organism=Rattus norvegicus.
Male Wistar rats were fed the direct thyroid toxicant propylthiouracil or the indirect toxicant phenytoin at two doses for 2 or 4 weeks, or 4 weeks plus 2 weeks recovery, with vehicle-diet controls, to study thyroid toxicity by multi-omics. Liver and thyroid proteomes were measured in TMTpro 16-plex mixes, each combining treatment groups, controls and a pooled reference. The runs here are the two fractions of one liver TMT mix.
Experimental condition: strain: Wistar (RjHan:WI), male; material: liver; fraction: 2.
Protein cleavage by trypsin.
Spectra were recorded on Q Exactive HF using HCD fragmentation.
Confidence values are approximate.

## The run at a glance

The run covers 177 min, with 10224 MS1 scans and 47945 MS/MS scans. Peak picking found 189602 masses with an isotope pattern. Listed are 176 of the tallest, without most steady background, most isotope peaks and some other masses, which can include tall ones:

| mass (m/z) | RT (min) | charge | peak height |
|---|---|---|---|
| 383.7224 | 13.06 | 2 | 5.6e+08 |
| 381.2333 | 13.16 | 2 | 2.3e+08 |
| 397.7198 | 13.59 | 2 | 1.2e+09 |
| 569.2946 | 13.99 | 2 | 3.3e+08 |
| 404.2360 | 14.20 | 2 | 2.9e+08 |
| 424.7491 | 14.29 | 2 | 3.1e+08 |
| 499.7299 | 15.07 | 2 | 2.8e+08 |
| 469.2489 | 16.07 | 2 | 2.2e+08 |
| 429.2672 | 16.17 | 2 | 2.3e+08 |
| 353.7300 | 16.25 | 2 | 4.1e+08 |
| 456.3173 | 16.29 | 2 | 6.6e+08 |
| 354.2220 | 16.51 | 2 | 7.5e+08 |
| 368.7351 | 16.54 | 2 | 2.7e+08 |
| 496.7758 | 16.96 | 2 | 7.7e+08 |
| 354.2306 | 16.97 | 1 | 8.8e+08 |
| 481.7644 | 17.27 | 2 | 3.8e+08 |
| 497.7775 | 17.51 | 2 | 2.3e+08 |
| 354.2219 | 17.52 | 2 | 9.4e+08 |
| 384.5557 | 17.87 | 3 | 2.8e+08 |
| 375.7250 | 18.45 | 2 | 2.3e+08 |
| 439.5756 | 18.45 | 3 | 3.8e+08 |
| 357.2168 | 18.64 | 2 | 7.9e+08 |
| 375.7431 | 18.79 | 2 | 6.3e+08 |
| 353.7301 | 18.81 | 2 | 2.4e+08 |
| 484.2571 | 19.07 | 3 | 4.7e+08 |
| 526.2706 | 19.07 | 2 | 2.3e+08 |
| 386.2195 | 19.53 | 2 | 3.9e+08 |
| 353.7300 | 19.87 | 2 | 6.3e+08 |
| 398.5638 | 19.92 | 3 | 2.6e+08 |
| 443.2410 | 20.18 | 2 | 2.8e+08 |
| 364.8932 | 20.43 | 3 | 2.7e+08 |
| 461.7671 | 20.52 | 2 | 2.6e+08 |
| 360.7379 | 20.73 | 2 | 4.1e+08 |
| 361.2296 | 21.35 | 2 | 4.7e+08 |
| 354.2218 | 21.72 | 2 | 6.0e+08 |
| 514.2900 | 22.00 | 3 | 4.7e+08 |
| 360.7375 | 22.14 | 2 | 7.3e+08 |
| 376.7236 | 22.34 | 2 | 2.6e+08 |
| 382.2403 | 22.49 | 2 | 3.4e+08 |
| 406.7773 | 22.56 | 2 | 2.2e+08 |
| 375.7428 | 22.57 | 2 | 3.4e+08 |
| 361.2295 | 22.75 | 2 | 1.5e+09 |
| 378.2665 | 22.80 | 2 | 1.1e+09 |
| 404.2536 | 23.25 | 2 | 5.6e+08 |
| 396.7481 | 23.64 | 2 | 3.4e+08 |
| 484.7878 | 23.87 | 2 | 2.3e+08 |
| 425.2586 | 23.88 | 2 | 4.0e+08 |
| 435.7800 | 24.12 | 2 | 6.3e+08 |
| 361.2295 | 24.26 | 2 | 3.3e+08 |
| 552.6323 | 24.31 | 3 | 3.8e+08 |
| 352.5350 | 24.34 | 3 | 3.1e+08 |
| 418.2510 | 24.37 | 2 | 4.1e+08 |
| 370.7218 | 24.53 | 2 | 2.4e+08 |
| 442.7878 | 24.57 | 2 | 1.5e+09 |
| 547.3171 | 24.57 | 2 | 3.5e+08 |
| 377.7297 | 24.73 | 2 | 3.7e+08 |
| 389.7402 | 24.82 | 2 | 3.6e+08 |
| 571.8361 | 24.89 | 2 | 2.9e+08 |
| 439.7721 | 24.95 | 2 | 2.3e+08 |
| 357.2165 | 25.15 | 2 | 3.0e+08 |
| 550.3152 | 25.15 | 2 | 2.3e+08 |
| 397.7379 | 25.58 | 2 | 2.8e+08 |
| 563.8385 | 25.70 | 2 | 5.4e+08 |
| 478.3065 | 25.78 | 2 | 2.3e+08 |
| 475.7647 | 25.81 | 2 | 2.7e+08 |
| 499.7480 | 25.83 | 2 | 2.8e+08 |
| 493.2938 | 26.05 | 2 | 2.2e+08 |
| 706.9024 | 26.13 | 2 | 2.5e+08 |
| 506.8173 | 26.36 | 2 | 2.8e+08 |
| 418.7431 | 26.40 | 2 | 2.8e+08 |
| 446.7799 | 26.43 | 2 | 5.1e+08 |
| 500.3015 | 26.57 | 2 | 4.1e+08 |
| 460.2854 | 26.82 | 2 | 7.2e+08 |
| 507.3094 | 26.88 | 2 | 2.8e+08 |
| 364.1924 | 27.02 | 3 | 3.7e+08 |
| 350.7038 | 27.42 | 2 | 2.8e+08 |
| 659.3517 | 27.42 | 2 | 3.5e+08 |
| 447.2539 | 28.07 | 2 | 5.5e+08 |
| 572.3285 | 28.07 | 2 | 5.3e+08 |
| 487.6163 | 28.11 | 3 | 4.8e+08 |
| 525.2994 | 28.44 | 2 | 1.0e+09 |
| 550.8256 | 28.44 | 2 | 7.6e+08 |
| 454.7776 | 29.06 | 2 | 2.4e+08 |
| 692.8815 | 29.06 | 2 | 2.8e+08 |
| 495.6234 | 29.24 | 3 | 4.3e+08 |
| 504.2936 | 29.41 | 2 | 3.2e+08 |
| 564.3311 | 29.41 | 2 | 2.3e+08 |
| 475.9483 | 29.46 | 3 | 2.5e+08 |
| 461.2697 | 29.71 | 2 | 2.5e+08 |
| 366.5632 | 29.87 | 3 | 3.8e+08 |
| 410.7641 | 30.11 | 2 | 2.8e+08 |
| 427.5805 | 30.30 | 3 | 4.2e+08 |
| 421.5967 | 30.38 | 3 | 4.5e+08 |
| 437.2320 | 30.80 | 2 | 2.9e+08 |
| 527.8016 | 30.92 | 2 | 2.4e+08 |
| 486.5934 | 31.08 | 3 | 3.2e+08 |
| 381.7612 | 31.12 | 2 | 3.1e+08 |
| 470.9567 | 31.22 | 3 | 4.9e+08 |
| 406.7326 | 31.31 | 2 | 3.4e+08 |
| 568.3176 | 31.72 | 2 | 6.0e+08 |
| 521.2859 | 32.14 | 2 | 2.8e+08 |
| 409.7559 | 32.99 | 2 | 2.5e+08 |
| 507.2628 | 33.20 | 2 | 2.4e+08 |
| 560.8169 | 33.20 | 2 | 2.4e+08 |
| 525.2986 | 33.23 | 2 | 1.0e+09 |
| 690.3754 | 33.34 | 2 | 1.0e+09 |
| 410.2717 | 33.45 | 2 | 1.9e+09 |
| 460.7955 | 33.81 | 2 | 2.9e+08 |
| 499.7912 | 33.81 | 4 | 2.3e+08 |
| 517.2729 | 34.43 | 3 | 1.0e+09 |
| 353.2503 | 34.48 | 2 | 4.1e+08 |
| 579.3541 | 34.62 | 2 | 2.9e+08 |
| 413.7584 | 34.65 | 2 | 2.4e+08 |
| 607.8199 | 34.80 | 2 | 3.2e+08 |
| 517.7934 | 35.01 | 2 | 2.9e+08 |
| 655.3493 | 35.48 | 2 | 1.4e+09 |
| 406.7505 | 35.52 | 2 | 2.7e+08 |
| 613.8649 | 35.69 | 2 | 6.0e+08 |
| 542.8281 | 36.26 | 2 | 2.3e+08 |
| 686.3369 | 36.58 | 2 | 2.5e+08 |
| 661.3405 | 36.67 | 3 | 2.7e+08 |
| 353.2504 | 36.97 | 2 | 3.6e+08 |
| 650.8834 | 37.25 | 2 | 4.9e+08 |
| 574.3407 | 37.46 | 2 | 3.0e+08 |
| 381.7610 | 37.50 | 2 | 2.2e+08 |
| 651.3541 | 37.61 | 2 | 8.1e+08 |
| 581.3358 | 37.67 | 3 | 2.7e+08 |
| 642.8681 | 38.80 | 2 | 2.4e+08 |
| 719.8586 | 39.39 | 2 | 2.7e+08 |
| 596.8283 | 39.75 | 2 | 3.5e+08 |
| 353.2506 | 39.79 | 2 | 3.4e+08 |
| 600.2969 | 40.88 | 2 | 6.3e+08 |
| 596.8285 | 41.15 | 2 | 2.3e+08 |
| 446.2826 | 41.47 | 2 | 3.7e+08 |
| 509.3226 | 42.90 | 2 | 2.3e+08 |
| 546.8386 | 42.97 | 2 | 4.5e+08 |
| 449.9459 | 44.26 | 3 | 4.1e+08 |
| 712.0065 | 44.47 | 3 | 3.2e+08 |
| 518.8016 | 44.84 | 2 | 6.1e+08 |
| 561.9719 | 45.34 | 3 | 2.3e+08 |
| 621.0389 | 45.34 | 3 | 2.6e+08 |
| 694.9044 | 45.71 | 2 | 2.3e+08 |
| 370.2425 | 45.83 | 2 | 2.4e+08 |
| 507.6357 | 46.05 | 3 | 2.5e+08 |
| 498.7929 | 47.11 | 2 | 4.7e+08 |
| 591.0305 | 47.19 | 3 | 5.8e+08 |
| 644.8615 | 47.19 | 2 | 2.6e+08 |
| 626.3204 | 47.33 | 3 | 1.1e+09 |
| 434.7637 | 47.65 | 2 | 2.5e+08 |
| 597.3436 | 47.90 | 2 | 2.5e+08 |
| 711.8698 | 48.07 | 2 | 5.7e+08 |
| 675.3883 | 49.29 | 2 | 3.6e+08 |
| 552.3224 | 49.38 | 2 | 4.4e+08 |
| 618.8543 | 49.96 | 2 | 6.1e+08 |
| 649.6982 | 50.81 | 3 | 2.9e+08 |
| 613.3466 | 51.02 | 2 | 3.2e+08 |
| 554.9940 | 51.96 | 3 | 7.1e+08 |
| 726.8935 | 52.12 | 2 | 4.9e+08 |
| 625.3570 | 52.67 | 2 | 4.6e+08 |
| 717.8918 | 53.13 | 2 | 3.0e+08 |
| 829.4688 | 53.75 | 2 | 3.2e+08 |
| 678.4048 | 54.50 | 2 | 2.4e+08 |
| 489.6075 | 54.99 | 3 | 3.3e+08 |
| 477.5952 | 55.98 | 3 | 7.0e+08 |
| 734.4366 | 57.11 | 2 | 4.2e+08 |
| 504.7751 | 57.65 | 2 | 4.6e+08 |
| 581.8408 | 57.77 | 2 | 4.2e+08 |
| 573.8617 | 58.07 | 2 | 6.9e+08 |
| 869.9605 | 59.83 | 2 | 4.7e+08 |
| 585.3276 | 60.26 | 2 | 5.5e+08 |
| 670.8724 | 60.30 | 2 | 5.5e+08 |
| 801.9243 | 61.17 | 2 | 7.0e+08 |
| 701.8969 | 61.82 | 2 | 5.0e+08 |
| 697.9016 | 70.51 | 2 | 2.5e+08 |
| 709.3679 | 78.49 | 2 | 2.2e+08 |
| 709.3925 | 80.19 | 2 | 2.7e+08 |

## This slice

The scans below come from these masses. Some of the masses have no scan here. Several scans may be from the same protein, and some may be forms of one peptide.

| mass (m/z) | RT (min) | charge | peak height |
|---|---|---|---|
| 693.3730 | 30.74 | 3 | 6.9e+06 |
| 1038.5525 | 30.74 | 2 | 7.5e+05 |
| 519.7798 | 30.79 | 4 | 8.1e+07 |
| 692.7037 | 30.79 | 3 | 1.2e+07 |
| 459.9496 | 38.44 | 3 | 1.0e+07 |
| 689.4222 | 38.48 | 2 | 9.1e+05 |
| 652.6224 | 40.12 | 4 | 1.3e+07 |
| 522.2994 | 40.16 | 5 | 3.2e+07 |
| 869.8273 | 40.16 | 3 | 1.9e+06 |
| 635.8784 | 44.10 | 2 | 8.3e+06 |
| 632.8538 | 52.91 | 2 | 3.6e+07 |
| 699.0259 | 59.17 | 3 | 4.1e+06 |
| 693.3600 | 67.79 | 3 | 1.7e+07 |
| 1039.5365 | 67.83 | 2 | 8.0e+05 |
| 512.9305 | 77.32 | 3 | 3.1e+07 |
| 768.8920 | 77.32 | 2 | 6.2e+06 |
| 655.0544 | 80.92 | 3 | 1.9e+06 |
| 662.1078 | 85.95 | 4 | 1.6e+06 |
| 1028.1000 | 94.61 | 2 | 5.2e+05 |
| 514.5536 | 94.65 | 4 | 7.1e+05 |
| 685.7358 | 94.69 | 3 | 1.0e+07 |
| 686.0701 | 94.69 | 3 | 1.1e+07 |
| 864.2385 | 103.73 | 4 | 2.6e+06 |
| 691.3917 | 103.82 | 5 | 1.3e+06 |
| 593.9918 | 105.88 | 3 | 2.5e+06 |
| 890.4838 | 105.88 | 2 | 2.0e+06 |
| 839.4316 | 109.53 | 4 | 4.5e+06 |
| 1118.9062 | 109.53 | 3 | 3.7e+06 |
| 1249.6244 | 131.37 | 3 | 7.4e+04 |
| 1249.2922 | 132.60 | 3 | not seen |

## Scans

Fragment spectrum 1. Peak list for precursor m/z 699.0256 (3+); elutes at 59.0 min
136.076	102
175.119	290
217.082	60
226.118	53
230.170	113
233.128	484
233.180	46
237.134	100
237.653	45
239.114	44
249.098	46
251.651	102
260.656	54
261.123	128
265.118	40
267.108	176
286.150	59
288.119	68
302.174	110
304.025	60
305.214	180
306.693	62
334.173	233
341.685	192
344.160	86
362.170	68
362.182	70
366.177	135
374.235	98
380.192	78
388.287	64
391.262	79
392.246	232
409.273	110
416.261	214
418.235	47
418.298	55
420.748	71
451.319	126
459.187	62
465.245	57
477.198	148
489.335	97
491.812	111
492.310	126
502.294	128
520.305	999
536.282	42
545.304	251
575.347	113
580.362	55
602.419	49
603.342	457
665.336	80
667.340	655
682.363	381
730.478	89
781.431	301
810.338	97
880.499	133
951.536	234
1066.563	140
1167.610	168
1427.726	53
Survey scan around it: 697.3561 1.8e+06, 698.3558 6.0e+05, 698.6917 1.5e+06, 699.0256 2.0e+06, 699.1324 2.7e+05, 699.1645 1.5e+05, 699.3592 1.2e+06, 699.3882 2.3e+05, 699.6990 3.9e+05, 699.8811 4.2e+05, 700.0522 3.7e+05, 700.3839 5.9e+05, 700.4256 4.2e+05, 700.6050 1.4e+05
Rank 1: (tmtpro)-SQM(ox)PYTDAVVHEIQR via the M+1 peak, 99%
Protein: Cytochrome P450 2C11 (Cyp2c11, P08683)
What each peak is: 520.305 b2 | 667.340 b3 | 233.128 PY-CO internal | 603.342 b3-CH4SO | 682.363 y5 | 781.431 y6 | 175.119 y1 | 545.304 y4 | 951.536 y8 | 392.246 b1 | 416.261 y3 | 341.685 y5^2 | 305.214 cleaved tag | 267.108 HE internal | 1167.610 y10 | 477.198 PYTD internal | 1066.563 y9 | 366.177 VHE internal | 880.499 y7 | 502.294 b2-H2O | 261.123 PY internal | 492.310 a2 | 136.076 immonium Y | 237.134 VH internal | 344.160 PYT-H2O internal | 665.336 y5-NH3 | 380.192 HEI internal | 362.182 HEI-H2O internal | 362.170 PYT internal | 288.119 TDA internal | 217.082 TD internal | 286.150 y2-NH3 | 465.245 VVHE internal | 1427.726 y12 | 249.098 HE-H2O internal | 239.114 HE-CO internal | 265.118 YT internal

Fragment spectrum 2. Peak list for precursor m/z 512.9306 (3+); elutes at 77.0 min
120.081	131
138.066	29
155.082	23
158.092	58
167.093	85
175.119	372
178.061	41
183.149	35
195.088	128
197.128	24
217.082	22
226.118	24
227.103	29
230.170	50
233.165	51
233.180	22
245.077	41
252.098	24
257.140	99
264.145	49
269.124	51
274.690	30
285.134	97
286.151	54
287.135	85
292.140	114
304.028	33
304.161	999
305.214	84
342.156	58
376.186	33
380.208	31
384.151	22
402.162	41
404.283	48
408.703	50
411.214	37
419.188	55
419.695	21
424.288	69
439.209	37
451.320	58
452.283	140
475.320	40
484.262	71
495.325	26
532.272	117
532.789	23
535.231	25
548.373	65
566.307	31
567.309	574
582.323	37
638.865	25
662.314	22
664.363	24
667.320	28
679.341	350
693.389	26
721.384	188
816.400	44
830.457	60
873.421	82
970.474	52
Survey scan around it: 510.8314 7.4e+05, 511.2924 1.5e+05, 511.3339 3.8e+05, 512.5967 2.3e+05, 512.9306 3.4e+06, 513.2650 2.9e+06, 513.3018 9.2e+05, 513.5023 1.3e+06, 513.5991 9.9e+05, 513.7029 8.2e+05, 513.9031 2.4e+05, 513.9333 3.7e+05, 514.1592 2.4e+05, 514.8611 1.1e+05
Rank 1: (tmtpro)-FDPGHFLDER, 99%
Protein: Cytochrome P450 2C11 (Cyp2c11, P08683)
What each peak is: 304.161 y2 | 567.309 b2 | 175.119 y1 | 679.341 y5 | 721.384 b4 | 452.283 b1 | 120.081 immonium F | 195.088 GH internal | 532.272 y4 | 292.140 PGH internal | 257.140 HF-CO internal | 285.134 HF internal | 167.093 GH-CO internal | 287.135 y2-NH3 | 305.214 cleaved tag | 873.421 y7 | 424.288 a1 | 158.092 y1-NH3 | 342.156 GHF internal | 419.188 y3 | 286.151 y2-H2O | 970.474 y8 | 408.703 y6^2 | 816.400 y6 | 402.162 y3-NH3 | 245.077 DE internal | 439.209 PGHF internal | 376.186 FLD internal | 667.320 PGHFLD internal | 693.389 a4 | 664.363 b3 | 155.082 PG internal | 217.082 DE-CO internal | 662.314 y5-NH3

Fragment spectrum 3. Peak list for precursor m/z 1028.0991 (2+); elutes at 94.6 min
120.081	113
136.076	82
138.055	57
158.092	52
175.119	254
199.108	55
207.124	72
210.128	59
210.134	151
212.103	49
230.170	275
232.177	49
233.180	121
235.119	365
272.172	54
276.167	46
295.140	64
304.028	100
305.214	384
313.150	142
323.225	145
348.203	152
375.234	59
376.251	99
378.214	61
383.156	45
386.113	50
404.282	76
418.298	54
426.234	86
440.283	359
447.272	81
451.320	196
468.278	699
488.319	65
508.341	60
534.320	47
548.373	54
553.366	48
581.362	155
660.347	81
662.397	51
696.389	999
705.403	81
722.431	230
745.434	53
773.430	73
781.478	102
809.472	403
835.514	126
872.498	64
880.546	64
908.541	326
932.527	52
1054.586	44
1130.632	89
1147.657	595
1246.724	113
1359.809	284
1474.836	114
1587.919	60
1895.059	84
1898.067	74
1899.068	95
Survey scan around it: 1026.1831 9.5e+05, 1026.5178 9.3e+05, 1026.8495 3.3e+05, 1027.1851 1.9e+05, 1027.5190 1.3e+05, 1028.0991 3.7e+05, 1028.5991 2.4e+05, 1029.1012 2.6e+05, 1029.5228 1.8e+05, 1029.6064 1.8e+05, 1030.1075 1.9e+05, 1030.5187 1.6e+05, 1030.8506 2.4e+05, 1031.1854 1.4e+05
Rank 1: (tmtpro)-YIDLVPTNLPHLVTR, 99%
Protein: Cytochrome P450 2C11 (Cyp2c11, P08683)
What each peak is: 696.389 b3 | 468.278 b1 | 1147.657 y10 | 809.472 b4 | 305.214 cleaved tag | 235.119 PH internal | 440.283 a1 | 908.541 b5 | 1359.809 y12 | 175.119 y1 | 722.431 y6 | 581.362 b2 | 348.203 LPH internal | 313.150 PTN internal | 835.514 y7 | 1474.836 y13 | 1246.724 y11 | 781.478 a4 | 1130.632 y10-NH3 | 426.234 PTNL internal | 136.076 immonium Y | 660.347 PTNLPH internal | 447.272 PHLV internal | 705.403 y6-NH3 | 207.124 PH-CO internal | 488.319 y4 | 880.546 a5 | 295.140 PTN-H2O internal | 1587.919 y14 | 375.234 y3 | 199.108 PT internal | 932.527 y8-NH3 | 158.092 y1-NH3 | 553.366 a2 | 276.167 y2

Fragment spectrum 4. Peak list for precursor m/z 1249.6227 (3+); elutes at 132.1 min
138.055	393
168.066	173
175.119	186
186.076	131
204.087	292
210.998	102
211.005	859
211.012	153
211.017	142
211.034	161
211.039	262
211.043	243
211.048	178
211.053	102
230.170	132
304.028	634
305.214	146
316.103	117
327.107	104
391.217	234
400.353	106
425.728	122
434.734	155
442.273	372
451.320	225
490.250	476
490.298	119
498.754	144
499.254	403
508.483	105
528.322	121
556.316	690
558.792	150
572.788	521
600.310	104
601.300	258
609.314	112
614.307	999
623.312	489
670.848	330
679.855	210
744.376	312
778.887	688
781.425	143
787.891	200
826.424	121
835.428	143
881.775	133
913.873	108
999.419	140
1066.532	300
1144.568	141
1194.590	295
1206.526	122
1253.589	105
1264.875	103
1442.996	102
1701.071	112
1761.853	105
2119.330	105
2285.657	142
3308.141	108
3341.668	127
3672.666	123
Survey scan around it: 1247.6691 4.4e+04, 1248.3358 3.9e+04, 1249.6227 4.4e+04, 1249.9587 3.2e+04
Rank 1: (tmtpro)-HNPQSEFTLESLVATVTDMFGAGTETTSTTLR via the M+1 peak, 90%
Protein: Cytochrome P450 2C11 (Cyp2c11, P08683)
What each peak is: 614.307 b8-H2O^2 | 556.316 b2 | 778.887 b11-H2O^2 | 572.788 b7^2 | 623.312 b8^2 | 490.250 b6-H2O^2 | 499.254 b6^2 | 442.273 b1 | 670.848 b9-H2O^2 | 744.376 b10^2 | 1066.532 y10 | 1194.590 y12 | 391.217 b4^2 | 679.855 b9^2 | 787.891 b11^2 | 175.119 y1 | 434.734 b5^2 | 305.214 cleaved tag | 835.428 b12-H2O^2 | 781.425 b4 | 1144.568 b7 | 425.728 b5-H2O^2 | 528.322 a2 | 490.298 y4

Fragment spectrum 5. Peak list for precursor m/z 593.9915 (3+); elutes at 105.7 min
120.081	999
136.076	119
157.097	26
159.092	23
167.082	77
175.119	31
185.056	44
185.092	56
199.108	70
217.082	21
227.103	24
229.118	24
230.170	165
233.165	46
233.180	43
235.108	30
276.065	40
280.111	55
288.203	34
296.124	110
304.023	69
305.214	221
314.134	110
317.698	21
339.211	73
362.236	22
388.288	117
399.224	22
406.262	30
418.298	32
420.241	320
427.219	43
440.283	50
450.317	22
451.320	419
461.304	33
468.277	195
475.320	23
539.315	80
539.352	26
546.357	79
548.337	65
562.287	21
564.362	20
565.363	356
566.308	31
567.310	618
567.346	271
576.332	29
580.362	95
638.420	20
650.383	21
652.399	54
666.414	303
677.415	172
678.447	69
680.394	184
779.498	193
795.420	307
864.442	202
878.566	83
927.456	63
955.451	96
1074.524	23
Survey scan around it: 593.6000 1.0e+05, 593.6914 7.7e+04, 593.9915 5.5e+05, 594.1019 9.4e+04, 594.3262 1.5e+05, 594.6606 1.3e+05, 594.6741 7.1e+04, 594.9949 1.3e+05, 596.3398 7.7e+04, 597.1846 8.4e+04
Rank 1: (tmtpro)-DFIDC(cam)FLNK(tmtpro), 99%
Protein: Cytochrome P450 2C11 (Cyp2c11, P08683)
What each peak is: 120.081 immonium F | 567.310 b2 | 451.320 y1 | 565.363 y2 | 420.241 b1 | 795.420 b4 | 305.214 cleaved tag | 680.394 b3 | 955.451 b5 | 539.315 a2 | 678.447 y3 | 548.337 y2-NH3 | 927.456 a5 | 652.399 a3 | 276.065 DC(cam) internal | 229.118 ID internal

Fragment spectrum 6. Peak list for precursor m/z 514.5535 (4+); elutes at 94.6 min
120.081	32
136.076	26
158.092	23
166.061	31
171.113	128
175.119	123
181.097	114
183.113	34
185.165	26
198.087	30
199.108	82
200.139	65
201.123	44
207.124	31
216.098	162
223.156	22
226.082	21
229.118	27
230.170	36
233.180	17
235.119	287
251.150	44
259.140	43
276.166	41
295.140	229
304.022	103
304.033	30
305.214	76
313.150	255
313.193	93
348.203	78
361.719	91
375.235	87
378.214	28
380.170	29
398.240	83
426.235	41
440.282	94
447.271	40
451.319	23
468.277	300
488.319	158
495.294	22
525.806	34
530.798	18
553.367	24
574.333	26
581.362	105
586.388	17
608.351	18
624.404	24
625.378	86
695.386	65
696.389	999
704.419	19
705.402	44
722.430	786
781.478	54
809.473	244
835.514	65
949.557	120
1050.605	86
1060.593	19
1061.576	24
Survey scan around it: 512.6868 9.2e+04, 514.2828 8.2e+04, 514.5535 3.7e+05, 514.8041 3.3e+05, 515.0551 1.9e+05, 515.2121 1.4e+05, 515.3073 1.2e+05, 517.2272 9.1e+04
The same neutral mass as scan 3, at another charge and at about the same time. The peaks in common include that scan's b3, b4, y1, y2, y3, y4, y6 and y7.
Rank 1: (tmtpro)-YIDLVPTNLPHLVTR, 99%
Protein: Cytochrome P450 2C11 (Cyp2c11, P08683)
What each peak is: 696.389 b3 | 722.430 y6 | 468.277 b1 | 235.119 PH internal | 313.150 PTN internal | 809.473 b4 | 295.140 PTN-H2O internal | 216.098 TN internal | 488.319 y4 | 171.113 PT-CO internal | 175.119 y1 | 949.557 y8 | 181.097 PT-H2O internal | 581.362 b2 | 440.282 a1 | 313.193 y5^2 | 361.719 y6^2 | 375.235 y3 | 1050.605 y9 | 625.378 y5 | 199.108 PT internal | 348.203 LPH internal | 305.214 cleaved tag | 835.514 y7 | 781.478 a4 | 201.123 VT internal | 251.150 HL internal | 705.402 y6-NH3 | 259.140 y2-NH3 | 276.166 y2 | 426.235 PTNL internal | 447.271 PHLV internal | 525.806 y9^2 | 183.113 VT-H2O internal | 207.124 PH-CO internal | 198.087 TN-H2O internal | 229.118 ID internal | 574.333 y10^2 | 136.076 immonium Y | 553.367 a2 | 158.092 y1-NH3 | 223.156 HL-CO internal | 704.419 y6-H2O | 608.351 y5-NH3

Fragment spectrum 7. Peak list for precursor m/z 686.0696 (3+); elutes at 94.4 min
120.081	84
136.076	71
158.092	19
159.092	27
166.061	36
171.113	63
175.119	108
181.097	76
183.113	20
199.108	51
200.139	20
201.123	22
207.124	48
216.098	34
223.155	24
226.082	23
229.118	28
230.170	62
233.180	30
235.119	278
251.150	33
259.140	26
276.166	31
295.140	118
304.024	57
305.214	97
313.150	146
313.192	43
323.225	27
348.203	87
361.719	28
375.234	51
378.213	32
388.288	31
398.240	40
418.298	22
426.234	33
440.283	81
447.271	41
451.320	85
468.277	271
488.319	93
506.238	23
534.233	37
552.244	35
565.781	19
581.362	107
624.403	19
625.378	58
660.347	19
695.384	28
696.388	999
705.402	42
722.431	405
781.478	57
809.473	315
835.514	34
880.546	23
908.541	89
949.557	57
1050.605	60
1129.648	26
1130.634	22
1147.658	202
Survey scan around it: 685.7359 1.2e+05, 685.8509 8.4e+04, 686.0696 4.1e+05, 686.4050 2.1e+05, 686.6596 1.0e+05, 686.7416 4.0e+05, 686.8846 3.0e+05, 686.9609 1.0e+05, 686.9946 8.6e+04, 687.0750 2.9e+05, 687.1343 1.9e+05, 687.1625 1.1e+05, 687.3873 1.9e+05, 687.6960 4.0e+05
Rank 1: (tmtpro)-YIDLVPTNLPHLVTR via the M+1 peak, 99%
Protein: Cytochrome P450 2C11 (Cyp2c11, P08683)
What each peak is: 696.388 b3 | 722.431 y6 | 809.473 b4 | 235.119 PH internal | 468.277 b1 | 1147.658 y10 | 313.150 PTN internal | 295.140 PTN-H2O internal | 175.119 y1 | 581.362 b2 | 305.214 cleaved tag | 488.319 y4 | 908.541 b5 | 348.203 LPH internal | 440.283 a1 | 181.097 PT-H2O internal | 136.076 immonium Y | 171.113 PT-CO internal | 1050.605 y9 | 625.378 y5 | 781.478 a4 | 949.557 y8 | 199.108 PT internal | 375.234 y3 | 207.124 PH-CO internal | 313.192 y5^2 | 705.402 y6-NH3 | 447.271 PHLV internal | 216.098 TN internal | 835.514 y7 | 251.150 HL internal | 426.234 PTNL internal | 276.166 y2 | 361.719 y6^2 | 229.118 ID internal | 1129.648 y10-H2O | 259.140 y2-NH3 | 223.155 HL-CO internal | 880.546 a5 | 201.123 VT internal | 1130.634 y10-NH3 | 183.113 VT-H2O internal | 660.347 PTNLPH internal | 158.092 y1-NH3

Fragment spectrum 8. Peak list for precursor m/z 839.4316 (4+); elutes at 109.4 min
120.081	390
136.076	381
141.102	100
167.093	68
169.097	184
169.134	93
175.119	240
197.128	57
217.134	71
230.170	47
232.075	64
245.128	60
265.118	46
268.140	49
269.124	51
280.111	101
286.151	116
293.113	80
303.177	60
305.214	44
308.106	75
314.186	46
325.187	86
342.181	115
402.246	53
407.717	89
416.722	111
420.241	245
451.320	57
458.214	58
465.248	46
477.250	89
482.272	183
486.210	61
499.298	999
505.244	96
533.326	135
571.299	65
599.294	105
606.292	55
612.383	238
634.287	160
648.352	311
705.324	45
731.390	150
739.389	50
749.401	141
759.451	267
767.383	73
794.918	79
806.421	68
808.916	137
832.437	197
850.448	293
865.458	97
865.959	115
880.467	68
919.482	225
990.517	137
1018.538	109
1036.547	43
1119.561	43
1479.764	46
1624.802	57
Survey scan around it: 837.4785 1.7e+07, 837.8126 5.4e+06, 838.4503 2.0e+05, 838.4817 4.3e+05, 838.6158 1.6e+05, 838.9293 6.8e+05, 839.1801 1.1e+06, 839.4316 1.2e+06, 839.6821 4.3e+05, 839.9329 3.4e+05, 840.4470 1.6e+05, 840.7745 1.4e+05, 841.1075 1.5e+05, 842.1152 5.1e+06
Rank 1: (tmtpro)-DIDTTPAISGFGHLPPFYEAC(cam)FIPVQR via the M+2 peak, 99%
Protein: Cytochrome P450 2C11 (Cyp2c11, P08683)
What each peak is: 499.298 y4 | 120.081 immonium F | 136.076 immonium Y | 648.352 b3 | 850.448 b5 | 759.451 y6 | 420.241 b1 | 175.119 y1 | 612.383 y5 | 919.482 y7 | 832.437 b5-H2O | 169.097 PA internal | 482.272 y4-NH3 | 634.287 PPFYE internal | 731.390 b4-H2O | 749.401 b4 | 808.916 b13^2 | 990.517 y8 | 533.326 b2 | 286.151 y2-NH3 | 342.181 PPF internal | 865.959 b14^2 M+1 | 1018.538 b7 | 280.111 C(cam)F-CO internal | 141.102 PA-CO internal | 865.458 b14^2 | 505.244 PPFY internal | 169.134 PV-CO internal | 325.187 PVQ internal | 293.113 YE internal | 308.106 C(cam)F internal | 217.134 PF-CO internal | 232.075 AC(cam) internal | 303.177 y2 | 245.128 PF internal | 197.128 PV internal | 402.246 y3 | 265.118 YE-CO internal | 1479.764 b12 | 705.324 PPFYEA internal | 305.214 cleaved tag | 1119.561 y9

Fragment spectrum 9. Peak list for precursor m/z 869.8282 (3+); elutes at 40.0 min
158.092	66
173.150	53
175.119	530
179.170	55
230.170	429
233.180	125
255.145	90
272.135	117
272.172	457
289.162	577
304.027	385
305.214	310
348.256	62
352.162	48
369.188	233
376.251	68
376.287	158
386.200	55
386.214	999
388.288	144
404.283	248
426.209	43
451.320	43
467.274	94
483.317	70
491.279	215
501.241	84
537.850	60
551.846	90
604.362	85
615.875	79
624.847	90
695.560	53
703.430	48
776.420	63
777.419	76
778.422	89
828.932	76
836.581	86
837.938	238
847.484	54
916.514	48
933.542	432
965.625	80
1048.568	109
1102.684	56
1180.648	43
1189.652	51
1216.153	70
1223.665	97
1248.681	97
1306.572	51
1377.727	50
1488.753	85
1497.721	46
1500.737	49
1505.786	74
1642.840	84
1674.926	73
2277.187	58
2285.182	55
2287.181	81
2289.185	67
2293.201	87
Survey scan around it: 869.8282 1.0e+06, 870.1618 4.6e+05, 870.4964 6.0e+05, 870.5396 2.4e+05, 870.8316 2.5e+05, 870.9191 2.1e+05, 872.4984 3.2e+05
Rank 1: (tmtpro)-VK(tmtpro)EHQESLDK(tmtpro)DNPR, 99%
Protein: Cytochrome P450 2C11 (Cyp2c11, P08683)
What each peak is: 386.214 y3 | 175.119 y1 | 272.172 y2 | 933.542 y5 | 305.214 cleaved tag | 404.283 b1 | 369.188 y3-NH3 | 376.287 a1 | 1048.568 y6 | 1248.681 y8 | 467.274 y5^2 | 624.847 y8^2 | 255.145 y2-NH3 | 551.846 b4^2 | 836.581 b2 | 1488.753 y10-NH3 | 501.241 y4 | 1642.840 y11 | 965.625 b3 | 615.875 b5^2 | 1505.786 y10 | 1674.926 b9 | 483.317 b3^2 | 158.092 y1-NH3 | 1102.684 b4 | 1377.727 y9 | 916.514 y5-NH3

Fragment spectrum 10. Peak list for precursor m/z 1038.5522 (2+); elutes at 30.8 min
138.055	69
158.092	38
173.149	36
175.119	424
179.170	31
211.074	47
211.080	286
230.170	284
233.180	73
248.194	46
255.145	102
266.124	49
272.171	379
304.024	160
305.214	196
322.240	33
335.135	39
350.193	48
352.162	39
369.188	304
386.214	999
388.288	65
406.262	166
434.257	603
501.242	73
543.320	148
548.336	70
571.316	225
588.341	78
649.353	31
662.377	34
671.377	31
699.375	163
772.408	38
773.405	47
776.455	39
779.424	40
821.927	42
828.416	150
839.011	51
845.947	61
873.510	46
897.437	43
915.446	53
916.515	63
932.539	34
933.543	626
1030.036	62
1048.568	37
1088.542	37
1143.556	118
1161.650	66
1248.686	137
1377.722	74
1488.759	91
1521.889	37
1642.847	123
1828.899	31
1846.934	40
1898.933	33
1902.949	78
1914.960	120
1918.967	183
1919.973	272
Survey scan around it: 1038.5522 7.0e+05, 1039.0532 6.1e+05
Against scan 9, this peptide measures about 531.37 Da lighter. Shared peaks include that scan's y2, y3, y4, y5, y6, y8, y9 and y11. Shifted by that mass: that scan's b3 to 434.257 (b1 here), b4 to 571.316 (b2 here), b9 to 1143.556 (b7 here).
Rank 1: (tmtpro)-EHQESLDK(tmtpro)DNPR, 99%
Protein: Cytochrome P450 2C11 (Cyp2c11, P08683)
What each peak is: 386.214 y3 | 933.543 y5 | 434.257 b1 | 175.119 y1 | 272.171 y2 | 369.188 y3-NH3 | 571.316 b2 | 305.214 cleaved tag | 406.262 a1 | 699.375 b3 | 828.416 b4 | 543.320 a2 | 1248.686 y8 | 1642.847 y11 | 1143.556 b7 | 255.145 y2-NH3 | 1488.759 y10-NH3 | 1377.722 y9 | 501.242 y4 | 548.336 DK(tmtpro) internal | 1161.650 y7 | 916.515 y5-NH3 | 1030.036 prec-NH3^2 | 845.947 b9^2 | 915.446 b5 | 266.124 HQ internal | 897.437 b5-H2O | 821.927 y11^2 | 779.424 b8-H2O^2 | 158.092 y1-NH3 | 1048.568 y6 | 662.377 K(tmtpro)DN internal | 671.377 a3

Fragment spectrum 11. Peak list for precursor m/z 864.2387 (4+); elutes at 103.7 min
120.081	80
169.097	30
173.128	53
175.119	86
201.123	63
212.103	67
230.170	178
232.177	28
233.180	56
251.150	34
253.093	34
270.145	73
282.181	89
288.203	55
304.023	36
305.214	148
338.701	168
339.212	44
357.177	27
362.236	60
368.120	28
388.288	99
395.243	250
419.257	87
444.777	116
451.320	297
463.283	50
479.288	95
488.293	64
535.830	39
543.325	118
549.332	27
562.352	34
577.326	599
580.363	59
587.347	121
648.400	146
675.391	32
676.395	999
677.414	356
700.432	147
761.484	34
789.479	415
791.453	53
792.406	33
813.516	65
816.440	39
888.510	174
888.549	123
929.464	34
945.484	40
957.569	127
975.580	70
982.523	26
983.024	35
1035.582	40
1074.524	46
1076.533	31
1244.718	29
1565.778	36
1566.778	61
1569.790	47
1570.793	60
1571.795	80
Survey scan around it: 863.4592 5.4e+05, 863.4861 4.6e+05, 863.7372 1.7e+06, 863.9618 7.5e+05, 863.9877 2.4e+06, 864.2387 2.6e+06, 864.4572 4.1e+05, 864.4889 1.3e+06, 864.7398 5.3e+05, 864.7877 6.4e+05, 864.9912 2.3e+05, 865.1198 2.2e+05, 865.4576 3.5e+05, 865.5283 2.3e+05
Rank 1: (tmtpro)-GTNVIVSLSSILHDDK(tmtpro)EFPNPEK(tmtpro) via the M+2 peak, 99%
Protein: Cytochrome P450 2C11 (Cyp2c11, P08683)
What each peak is: 676.395 b4 | 577.326 b3 | 789.479 b5 | 677.414 y3 | 451.320 y1 | 888.510 y5 | 305.214 cleaved tag | 648.400 a4 | 957.569 b7-H2O | 888.549 b6 | 120.081 immonium F | 975.580 b7 | 212.103 PN internal | 201.123 SL internal | 362.236 b1 | 580.363 y2 | 791.453 y4 | 173.128 SL-CO internal | 463.283 b2 | 339.212 y3^2 | 1035.582 y6 | 983.024 y11^2 M+1 | 251.150 LH internal | 761.484 a5 | 253.093 HD internal | 562.352 y2-H2O | 792.406 DDK(tmtpro)E internal | 1244.718 b10-H2O | 368.120 HDD internal | 549.332 a3 | 982.523 y11^2

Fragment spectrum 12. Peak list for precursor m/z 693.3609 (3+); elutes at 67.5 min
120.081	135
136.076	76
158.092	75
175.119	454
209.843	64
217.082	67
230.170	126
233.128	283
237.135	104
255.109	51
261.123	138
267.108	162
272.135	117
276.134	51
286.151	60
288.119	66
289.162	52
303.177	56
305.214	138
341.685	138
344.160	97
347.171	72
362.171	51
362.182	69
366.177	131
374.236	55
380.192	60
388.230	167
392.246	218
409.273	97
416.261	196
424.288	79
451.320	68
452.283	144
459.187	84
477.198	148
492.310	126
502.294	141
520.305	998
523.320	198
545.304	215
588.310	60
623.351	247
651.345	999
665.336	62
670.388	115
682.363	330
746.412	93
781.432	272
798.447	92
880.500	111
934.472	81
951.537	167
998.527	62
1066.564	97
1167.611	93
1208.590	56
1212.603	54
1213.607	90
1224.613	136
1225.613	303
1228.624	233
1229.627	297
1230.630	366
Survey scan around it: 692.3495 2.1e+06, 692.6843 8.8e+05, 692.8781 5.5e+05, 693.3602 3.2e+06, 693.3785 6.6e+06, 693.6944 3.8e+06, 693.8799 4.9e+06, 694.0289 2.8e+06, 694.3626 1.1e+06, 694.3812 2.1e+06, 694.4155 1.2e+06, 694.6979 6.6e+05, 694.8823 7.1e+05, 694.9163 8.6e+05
Rank 1: (tmtpro)-SQMPYTDAVVHEIQR, 99%
Protein: Cytochrome P450 2C11 (Cyp2c11, P08683)
What each peak is: 651.345 b3 | 520.305 b2 | 175.119 y1 | 682.363 y5 | 233.128 PY-CO internal | 781.432 y6 | 623.351 a3 | 392.246 b1 | 545.304 y4 | 416.261 y3 | 951.537 y8 | 267.108 HE internal | 477.198 PYTD internal | 502.294 b2-H2O | 305.214 cleaved tag | 261.123 PY internal | 341.685 y5^2 | 366.177 VHE internal | 492.310 a2 | 880.500 y7 | 237.135 VH internal | 344.160 PYT-H2O internal | 1066.564 y9 | 1167.611 y10 | 136.076 immonium Y | 158.092 y1-NH3 | 362.182 HEI-H2O internal | 217.082 TD internal | 288.119 TDA internal | 665.336 y5-NH3 | 286.151 y2-NH3 | 380.192 HEI internal | 303.177 y2 | 362.171 PYT internal

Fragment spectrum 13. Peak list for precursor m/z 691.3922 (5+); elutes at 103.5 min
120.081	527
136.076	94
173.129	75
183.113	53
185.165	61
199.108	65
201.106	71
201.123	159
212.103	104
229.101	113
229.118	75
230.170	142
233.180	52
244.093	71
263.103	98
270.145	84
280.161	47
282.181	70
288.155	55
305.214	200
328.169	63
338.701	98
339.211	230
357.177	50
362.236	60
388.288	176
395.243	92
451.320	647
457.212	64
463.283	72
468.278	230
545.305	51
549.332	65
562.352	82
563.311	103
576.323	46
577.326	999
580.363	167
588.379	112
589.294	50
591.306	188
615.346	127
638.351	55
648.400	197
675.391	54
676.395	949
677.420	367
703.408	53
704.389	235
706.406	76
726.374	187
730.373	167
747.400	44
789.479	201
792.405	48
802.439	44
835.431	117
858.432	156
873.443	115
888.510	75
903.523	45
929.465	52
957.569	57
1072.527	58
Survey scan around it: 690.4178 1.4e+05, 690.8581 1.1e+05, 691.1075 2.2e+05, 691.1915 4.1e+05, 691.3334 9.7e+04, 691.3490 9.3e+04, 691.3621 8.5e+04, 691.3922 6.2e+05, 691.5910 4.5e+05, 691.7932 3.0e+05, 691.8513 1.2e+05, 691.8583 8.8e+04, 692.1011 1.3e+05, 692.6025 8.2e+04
Rank 1: (tmtpro)-GTNVIVSLSSILHDDK(tmtpro)EFPNPEK(tmtpro) via the M+1 peak, 90%
Protein: Cytochrome P450 2C11 (Cyp2c11, P08683)
What each peak is: 577.326 b3 | 676.395 b4 | 451.320 y1 | 120.081 immonium F | 677.420 y3 | 339.211 y3^2 | 789.479 b5 | 305.214 cleaved tag | 648.400 a4 | 580.363 y2 | 201.123 SL internal | 212.103 PN internal | 270.145 SLS-H2O internal | 562.352 y2-H2O | 173.129 SL-CO internal | 888.510 y5 | 463.283 b2 | 549.332 a3 | 362.236 b1 | 957.569 b7-H2O | 288.155 SLS internal | 183.113 SL-H2O internal | 792.405 DDK(tmtpro)E internal

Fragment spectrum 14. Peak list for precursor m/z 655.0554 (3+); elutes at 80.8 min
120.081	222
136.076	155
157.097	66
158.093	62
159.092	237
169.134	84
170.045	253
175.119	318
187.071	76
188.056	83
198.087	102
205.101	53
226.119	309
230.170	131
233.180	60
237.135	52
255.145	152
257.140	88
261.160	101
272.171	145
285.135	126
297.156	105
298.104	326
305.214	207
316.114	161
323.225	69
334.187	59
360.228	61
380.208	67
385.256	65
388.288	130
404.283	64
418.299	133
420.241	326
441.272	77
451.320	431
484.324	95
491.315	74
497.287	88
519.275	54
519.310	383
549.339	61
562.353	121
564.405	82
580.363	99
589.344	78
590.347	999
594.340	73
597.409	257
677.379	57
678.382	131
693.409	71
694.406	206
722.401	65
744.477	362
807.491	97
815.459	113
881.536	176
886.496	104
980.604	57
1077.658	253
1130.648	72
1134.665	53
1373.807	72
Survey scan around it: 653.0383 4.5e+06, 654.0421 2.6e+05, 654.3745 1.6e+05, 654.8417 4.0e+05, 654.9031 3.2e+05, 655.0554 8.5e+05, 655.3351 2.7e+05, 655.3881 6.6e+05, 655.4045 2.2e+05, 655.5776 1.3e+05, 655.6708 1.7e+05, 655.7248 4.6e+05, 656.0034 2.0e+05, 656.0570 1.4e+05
Rank 1: (tmtpro)-DVAPQAPVHFLVIPR, 99%
Protein: Histidine triad nucleotide binding protein 2 (Hint2, D4AB01)
What each peak is: 590.347 b3 | 519.310 b2 | 744.477 y6 | 420.241 b1 | 175.119 y1 | 226.119 PQ internal | 597.409 y5 | 1077.658 y9 | 120.081 immonium F | 305.214 cleaved tag | 881.536 y7 | 255.145 y2-NH3 | 272.171 y2 | 285.135 HF internal | 562.353 a3 | 815.459 b5 | 297.156 APQ internal | 886.496 b6 | 261.160 FL internal | 484.324 y4 | 257.140 HF-CO internal | 497.287 VHFL internal | 441.272 y7^2 | 491.315 a2 | 594.340 PVHFL internal | 1373.807 y12 | 693.409 PVHFLV internal | 385.256 y3 | 158.093 y1-NH3 | 360.228 FLV internal | 334.187 PVH internal | 980.604 y8 | 237.135 VH internal

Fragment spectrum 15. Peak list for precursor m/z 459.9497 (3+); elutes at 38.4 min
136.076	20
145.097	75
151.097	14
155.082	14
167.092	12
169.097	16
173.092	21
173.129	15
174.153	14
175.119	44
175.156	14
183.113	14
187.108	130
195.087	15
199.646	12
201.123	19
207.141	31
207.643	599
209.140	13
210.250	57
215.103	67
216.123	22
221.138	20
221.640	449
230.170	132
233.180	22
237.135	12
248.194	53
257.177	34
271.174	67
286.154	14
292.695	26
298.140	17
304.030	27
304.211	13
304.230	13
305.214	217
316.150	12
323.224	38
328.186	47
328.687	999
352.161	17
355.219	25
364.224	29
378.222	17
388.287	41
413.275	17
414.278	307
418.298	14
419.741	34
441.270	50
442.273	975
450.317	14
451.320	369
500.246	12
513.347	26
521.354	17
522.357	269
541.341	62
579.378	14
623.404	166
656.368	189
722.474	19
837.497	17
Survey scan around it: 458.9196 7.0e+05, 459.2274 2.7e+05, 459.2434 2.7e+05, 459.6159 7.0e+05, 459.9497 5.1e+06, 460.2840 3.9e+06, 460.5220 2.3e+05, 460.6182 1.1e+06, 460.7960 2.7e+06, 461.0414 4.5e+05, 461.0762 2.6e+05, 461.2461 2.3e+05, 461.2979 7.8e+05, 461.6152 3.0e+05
Rank 1: (tmtpro)-HVDVTAK(tmtpro), 99%
Protein: Cytochrome P450 2C11 (Cyp2c11, P08683)
What each peak is: 328.687 b3^2 | 442.273 b1 | 221.640 b1^2 | 451.320 y1 | 414.278 a1 | 522.357 y2 | 305.214 cleaved tag | 656.368 b3 | 623.404 y3 | 187.108 VD-CO internal | 145.097 TA-CO internal | 215.103 VD internal | 271.174 b2^2 | 541.341 b2 | 419.741 b5-H2O^2 | 513.347 a2 | 173.092 TA internal | 201.123 VT internal | 722.474 y4 | 378.222 b4^2 | 837.497 y5 | 298.140 DVT-H2O internal | 173.129 VT-CO internal | 155.082 TA-H2O internal | 183.113 VT-H2O internal | 316.150 DVT internal

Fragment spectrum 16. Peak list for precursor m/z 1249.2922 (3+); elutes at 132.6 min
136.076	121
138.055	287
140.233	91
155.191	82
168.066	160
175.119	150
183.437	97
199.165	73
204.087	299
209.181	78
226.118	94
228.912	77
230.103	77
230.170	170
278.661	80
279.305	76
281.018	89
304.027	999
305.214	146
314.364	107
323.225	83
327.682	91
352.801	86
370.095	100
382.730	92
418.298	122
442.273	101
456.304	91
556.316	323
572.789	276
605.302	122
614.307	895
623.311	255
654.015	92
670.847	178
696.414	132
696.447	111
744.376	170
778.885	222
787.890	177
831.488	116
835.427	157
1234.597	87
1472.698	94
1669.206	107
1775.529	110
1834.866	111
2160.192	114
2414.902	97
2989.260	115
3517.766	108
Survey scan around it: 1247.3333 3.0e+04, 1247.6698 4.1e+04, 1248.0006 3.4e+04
Rank 1: (tmtpro)-HNPQSEFTLESLVATVTDMFGAGTETTSTTLR, 90%
Protein: Cytochrome P450 2C11 (Cyp2c11, P08683)
What each peak is: 614.307 b8-H2O^2 | 556.316 b2 | 572.789 b7^2 | 623.311 b8^2 | 778.885 b11-H2O^2 | 670.847 b9-H2O^2 | 787.890 b11^2 | 744.376 b10^2 | 835.427 b12-H2O^2 | 175.119 y1 | 305.214 cleaved tag | 442.273 b1 | 1472.698 y14 | 278.661 b2^2

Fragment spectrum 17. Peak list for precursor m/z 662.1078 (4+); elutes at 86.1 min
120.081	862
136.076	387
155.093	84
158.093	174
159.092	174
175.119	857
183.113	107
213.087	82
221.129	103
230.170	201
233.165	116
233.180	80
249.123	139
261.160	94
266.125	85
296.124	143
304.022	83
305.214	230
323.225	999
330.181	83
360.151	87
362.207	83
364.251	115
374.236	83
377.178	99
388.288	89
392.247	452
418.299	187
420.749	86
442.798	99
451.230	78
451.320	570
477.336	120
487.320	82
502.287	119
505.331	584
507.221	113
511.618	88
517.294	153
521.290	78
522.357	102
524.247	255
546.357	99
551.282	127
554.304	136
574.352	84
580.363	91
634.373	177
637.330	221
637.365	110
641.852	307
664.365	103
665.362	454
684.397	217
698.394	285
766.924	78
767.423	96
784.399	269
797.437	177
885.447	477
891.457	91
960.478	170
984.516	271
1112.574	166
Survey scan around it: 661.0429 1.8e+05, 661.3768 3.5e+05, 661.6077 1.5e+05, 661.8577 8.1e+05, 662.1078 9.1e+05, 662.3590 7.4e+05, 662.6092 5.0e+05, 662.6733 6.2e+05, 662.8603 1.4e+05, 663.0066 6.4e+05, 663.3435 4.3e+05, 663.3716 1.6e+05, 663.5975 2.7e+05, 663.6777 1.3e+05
Rank 1: no confident match

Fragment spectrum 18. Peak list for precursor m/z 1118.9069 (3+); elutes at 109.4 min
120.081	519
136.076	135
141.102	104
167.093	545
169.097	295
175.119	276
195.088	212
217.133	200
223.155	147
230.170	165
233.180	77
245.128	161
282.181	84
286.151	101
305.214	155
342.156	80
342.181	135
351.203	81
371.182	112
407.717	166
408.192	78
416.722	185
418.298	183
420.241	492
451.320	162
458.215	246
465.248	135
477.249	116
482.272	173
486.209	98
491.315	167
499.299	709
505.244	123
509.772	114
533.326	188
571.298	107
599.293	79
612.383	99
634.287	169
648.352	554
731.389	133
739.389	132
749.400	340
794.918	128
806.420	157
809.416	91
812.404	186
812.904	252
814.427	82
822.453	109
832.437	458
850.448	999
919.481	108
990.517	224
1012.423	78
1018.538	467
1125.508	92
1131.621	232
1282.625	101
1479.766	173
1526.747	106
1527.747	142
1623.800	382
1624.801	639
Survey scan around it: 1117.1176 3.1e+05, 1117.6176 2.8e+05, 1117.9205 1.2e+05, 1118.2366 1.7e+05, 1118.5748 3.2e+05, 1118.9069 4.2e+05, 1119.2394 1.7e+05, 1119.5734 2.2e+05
Rank 1: (tmtpro)-DIDTTPAISGFGHLPPFYEAC(cam)FIPVQR via the M+2 peak, 99%
Protein: Cytochrome P450 2C11 (Cyp2c11, P08683)
What each peak is: 850.448 b5 | 499.299 y4 | 1624.801 y13 M+1 | 648.352 b3 | 167.093 GH-CO internal | 120.081 immonium F | 420.241 b1 | 1018.538 b7 | 832.437 b5-H2O | 1623.800 y13 | 749.400 b4 | 169.097 PA internal | 175.119 y1 | 812.904 y13^2 M+1 | 1131.621 b8 | 990.517 y8 | 195.088 GH internal | 217.133 PF-CO internal | 533.326 b2 | 812.404 y13^2 | 482.272 y4-NH3 | 1479.766 b12 | 634.287 PPFYE internal | 245.128 PF internal | 305.214 cleaved tag | 1527.747 y12 M+1 | 136.076 immonium Y | 342.181 PPF internal | 731.389 b4-H2O | 505.244 PPFY internal | 822.453 a5 | 919.481 y7 | 1526.747 y12 | 141.102 PA-CO internal | 286.151 y2-NH3 | 1282.625 y10 | 612.383 y5 | 282.181 PAI internal | 342.156 FGH internal | 408.192 PFY internal

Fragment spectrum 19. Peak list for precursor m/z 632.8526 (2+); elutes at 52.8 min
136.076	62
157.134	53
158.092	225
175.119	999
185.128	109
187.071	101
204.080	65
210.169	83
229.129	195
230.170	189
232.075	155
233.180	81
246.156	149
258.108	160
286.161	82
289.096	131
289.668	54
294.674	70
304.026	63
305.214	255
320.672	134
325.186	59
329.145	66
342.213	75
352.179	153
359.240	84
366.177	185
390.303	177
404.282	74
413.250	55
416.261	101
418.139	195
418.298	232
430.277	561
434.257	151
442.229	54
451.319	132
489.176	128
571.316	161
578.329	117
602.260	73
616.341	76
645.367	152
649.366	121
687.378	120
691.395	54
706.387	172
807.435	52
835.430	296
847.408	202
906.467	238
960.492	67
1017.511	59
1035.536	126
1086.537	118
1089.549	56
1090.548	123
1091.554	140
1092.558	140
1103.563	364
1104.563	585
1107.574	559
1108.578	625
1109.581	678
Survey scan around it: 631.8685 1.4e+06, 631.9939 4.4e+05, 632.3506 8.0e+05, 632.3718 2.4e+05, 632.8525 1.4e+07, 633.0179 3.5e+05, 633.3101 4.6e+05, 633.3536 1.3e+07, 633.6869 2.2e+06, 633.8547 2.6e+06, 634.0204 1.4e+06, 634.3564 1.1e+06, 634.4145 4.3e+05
Rank 1: (tmtpro)-IC(cam)AGEALAR, 99%
Protein: Cytochrome P450 2C11 (Cyp2c11, P08683)
What each peak is: 175.119 y1 | 430.277 y4 | 835.430 b5 | 305.214 cleaved tag | 906.467 b6 | 418.298 b1 | 158.092 y1-NH3 | 847.408 y8 | 418.139 C(cam)AGE internal | 229.129 y2-NH3 | 390.303 a1 | 706.387 b4 | 258.108 AGE internal | 246.156 y2 | 289.096 C(cam)AG internal | 649.366 b3 | 687.378 y7 | 578.329 b2 | 359.240 y3 | 616.341 y6 | 342.213 y3-NH3 | 329.145 AGEA internal | 413.250 y4-NH3 | 807.435 a5

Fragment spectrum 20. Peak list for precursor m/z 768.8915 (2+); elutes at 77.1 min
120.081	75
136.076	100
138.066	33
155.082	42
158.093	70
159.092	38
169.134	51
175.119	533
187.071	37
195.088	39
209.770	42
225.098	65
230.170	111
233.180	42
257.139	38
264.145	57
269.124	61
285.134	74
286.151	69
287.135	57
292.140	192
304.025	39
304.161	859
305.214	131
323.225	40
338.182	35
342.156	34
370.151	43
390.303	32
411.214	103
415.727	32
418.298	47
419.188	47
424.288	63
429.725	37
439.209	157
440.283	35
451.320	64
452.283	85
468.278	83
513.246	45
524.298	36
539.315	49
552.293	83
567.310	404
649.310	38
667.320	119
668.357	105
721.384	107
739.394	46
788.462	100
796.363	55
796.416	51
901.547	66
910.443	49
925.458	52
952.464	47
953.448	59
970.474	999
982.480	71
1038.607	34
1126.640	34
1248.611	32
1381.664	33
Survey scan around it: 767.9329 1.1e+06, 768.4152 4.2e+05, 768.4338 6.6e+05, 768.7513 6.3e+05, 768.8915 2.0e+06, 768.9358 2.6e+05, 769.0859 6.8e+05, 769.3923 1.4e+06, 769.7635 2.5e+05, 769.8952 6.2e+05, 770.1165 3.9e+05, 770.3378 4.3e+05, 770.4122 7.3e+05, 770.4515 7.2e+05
Same neutral mass as scan 2, in a different charge state and at about the same time. The peaks in common include scan 2's b1, b2, b4, y1, y2, y3 and y8.
Rank 1: (tmtpro)-FDPGHFLDER, 99%
Protein: Cytochrome P450 2C11 (Cyp2c11, P08683)
What each peak is: 970.474 y8 | 304.161 y2 | 175.119 y1 | 567.310 b2 | 292.140 PGH internal | 439.209 PGHF internal | 305.214 cleaved tag | 667.320 PGHFLD internal | 721.384 b4 | 452.283 b1 | 552.293 PGHFL internal | 120.081 immonium F | 285.134 HF internal | 158.093 y1-NH3 | 286.151 y2-H2O | 424.288 a1 | 953.448 y8-NH3 | 287.135 y2-NH3 | 539.315 a2 | 952.464 y8-H2O | 419.188 y3 | 513.246 HFLD internal | 155.082 PG internal | 195.088 GH internal | 257.139 HF-CO internal | 429.725 b5^2 | 342.156 GHF internal
Further peaks fit a co-eluting peptide: (tmtpro)-YAEAGEGPVSHLATTVLQR/3 at m/z 768.42, with 668.357 b3 | 739.394 b4 | 788.462 y7 | 796.416 b5 | 901.547 y8 | 925.458 b6 | 982.480 b7 | 1038.607 y9

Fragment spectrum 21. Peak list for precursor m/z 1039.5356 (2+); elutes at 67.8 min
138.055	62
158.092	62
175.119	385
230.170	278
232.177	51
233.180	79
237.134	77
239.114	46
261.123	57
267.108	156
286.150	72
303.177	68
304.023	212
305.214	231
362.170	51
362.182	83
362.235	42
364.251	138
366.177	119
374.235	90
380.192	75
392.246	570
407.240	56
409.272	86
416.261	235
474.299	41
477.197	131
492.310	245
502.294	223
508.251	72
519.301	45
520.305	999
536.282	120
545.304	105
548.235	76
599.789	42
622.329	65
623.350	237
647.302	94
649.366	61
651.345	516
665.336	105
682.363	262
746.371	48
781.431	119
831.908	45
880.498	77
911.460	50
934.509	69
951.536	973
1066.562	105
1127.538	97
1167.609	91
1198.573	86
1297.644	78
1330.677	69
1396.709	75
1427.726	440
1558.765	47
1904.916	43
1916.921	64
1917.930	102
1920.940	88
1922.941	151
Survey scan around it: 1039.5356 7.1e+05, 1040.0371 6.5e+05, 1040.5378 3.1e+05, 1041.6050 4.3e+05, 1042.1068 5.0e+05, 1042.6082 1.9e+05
The same neutral mass as scan 12, at another charge and at about the same time. Shared peaks include that scan's y3, y4, y5, y6, y7, y8, y9 and y10.
Rank 1: (tmtpro)-SQMPYTDAVVHEIQR, 99%
Protein: Cytochrome P450 2C11 (Cyp2c11, P08683)
What each peak is: 520.305 b2 | 951.536 y8 | 392.246 b1 | 651.345 b3 | 1427.726 y12 | 175.119 y1 | 682.363 y5 | 492.310 a2 | 623.350 a3 | 416.261 y3 | 305.214 cleaved tag | 502.294 b2-H2O | 267.108 HE internal | 364.251 a1 | 477.197 PYTD internal | 366.177 VHE internal | 781.431 y6 | 545.304 y4 | 665.336 y5-NH3 | 1066.562 y9 | 1127.538 b7 | 647.302 PYTDAV internal | 1167.609 y10 | 1198.573 b8 | 362.182 HEI-H2O internal | 1297.644 b9 | 880.498 y7 | 237.134 VH internal | 548.235 PYTDA internal | 1396.709 b10 | 380.192 HEI internal | 508.251 HEIQ internal | 286.150 y2-NH3 | 1330.677 y11 | 934.509 y8-NH3 | 303.177 y2 | 158.092 y1-NH3 | 261.123 PY internal | 407.240 AVVH internal | 362.170 PYT internal | 911.460 b5 | 1558.765 y13 | 239.114 HE-CO internal | 831.908 b12^2

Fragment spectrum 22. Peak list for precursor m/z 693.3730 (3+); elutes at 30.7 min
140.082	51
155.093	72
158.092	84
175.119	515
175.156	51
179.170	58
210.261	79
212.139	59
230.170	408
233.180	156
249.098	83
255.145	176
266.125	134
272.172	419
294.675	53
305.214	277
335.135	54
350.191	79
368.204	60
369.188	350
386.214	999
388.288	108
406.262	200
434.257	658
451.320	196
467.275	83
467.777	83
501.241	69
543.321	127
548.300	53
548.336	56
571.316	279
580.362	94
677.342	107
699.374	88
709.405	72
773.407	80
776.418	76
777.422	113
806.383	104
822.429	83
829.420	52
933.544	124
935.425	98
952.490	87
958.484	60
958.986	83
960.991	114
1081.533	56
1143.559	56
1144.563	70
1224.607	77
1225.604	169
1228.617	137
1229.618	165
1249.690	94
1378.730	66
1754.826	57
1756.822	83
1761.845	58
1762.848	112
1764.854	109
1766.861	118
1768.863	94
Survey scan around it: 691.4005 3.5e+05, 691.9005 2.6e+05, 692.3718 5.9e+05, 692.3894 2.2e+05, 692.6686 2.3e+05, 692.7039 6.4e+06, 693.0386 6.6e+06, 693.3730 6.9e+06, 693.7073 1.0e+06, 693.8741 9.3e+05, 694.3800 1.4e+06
Rank 1: (tmtpro)-EHQESLDK(tmtpro)DNPR via the M+2 peak, 99%
Protein: Cytochrome P450 2C11 (Cyp2c11, P08683)
What each peak is: 386.214 y3 | 434.257 b1 | 175.119 y1 | 272.172 y2 | 369.188 y3-NH3 | 571.316 b2 | 305.214 cleaved tag | 406.262 a1 | 255.145 y2-NH3 | 266.125 HQ internal | 543.321 a2 | 933.544 y5 | 699.374 b3 | 158.092 y1-NH3 | 467.777 y5^2 M+1 | 467.275 y5^2 | 350.191 b3^2 | 1144.563 b7 M+1 | 501.241 y4 | 368.204 y3-H2O | 548.336 DK(tmtpro) internal | 1143.559 b7

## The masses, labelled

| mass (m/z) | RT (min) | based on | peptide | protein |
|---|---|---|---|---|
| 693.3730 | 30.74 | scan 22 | (tmtpro)-EHQESLDK(tmtpro)DNPR via the M+2 peak | Cyp2c11 |
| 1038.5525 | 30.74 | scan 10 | (tmtpro)-EHQESLDK(tmtpro)DNPR | Cyp2c11 |
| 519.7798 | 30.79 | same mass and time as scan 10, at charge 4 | (tmtpro)-EHQESLDK(tmtpro)DNPR | Cyp2c11 |
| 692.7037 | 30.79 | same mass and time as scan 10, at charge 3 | (tmtpro)-EHQESLDK(tmtpro)DNPR | Cyp2c11 |
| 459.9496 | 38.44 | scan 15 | (tmtpro)-HVDVTAK(tmtpro) | Cyp2c11 |
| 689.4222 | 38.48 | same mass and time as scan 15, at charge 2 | (tmtpro)-HVDVTAK(tmtpro) | Cyp2c11 |
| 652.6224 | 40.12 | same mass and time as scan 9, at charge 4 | (tmtpro)-VK(tmtpro)EHQESLDK(tmtpro)DNPR | Cyp2c11 |
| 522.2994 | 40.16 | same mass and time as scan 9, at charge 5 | (tmtpro)-VK(tmtpro)EHQESLDK(tmtpro)DNPR | Cyp2c11 |
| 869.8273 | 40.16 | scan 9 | (tmtpro)-VK(tmtpro)EHQESLDK(tmtpro)DNPR | Cyp2c11 |
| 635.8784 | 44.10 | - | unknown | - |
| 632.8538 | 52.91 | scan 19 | (tmtpro)-IC(cam)AGEALAR | Cyp2c11 |
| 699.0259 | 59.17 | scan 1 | (tmtpro)-SQM(ox)PYTDAVVHEIQR via the M+1 peak | Cyp2c11 |
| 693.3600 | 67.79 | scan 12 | (tmtpro)-SQMPYTDAVVHEIQR | Cyp2c11 |
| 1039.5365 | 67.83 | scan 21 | (tmtpro)-SQMPYTDAVVHEIQR | Cyp2c11 |
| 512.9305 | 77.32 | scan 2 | (tmtpro)-FDPGHFLDER | Cyp2c11 |
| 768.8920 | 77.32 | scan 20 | (tmtpro)-FDPGHFLDER | Cyp2c11 |
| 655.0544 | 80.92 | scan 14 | (tmtpro)-DVAPQAPVHFLVIPR | Hint2 |
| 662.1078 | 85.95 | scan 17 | unknown | - |
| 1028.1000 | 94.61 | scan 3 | (tmtpro)-YIDLVPTNLPHLVTR | Cyp2c11 |
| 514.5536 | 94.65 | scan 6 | (tmtpro)-YIDLVPTNLPHLVTR | Cyp2c11 |
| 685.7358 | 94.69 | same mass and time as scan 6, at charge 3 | (tmtpro)-YIDLVPTNLPHLVTR | Cyp2c11 |
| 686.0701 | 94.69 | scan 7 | (tmtpro)-YIDLVPTNLPHLVTR via the M+1 peak | Cyp2c11 |
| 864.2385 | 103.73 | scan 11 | (tmtpro)-GTNVIVSLSSILHDDK(tmtpro)EFPNPEK(tmtpro) via the M+2 peak | Cyp2c11 |
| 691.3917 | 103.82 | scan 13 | (tmtpro)-GTNVIVSLSSILHDDK(tmtpro)EFPNPEK(tmtpro) via the M+1 peak | Cyp2c11 |
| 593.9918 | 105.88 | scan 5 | (tmtpro)-DFIDC(cam)FLNK(tmtpro) | Cyp2c11 |
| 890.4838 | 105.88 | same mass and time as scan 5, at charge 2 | (tmtpro)-DFIDC(cam)FLNK(tmtpro) | Cyp2c11 |
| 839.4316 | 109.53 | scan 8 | (tmtpro)-DIDTTPAISGFGHLPPFYEAC(cam)FIPVQR via the M+2 peak | Cyp2c11 |
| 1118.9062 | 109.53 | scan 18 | (tmtpro)-DIDTTPAISGFGHLPPFYEAC(cam)FIPVQR via the M+2 peak | Cyp2c11 |
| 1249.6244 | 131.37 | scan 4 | (tmtpro)-HNPQSEFTLESLVATVTDMFGAGTETTSTTLR via the M+1 peak | Cyp2c11 |
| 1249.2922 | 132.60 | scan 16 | (tmtpro)-HNPQSEFTLESLVATVTDMFGAGTETTSTTLR | Cyp2c11 |

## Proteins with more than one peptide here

- Scans 1, 2, 3, 4, 5, 6, 7, 8, 9, 10, 11, 12, 13, 15, 16, 18, 19, 20, 21 and 22: 11 peptides of Cytochrome P450 2C11 (Cyp2c11, P08683). These scans cover residues 248-270, 276-307, 316-322, 343-372, 384-416, 434-442 and 466-492 of its 500 residues.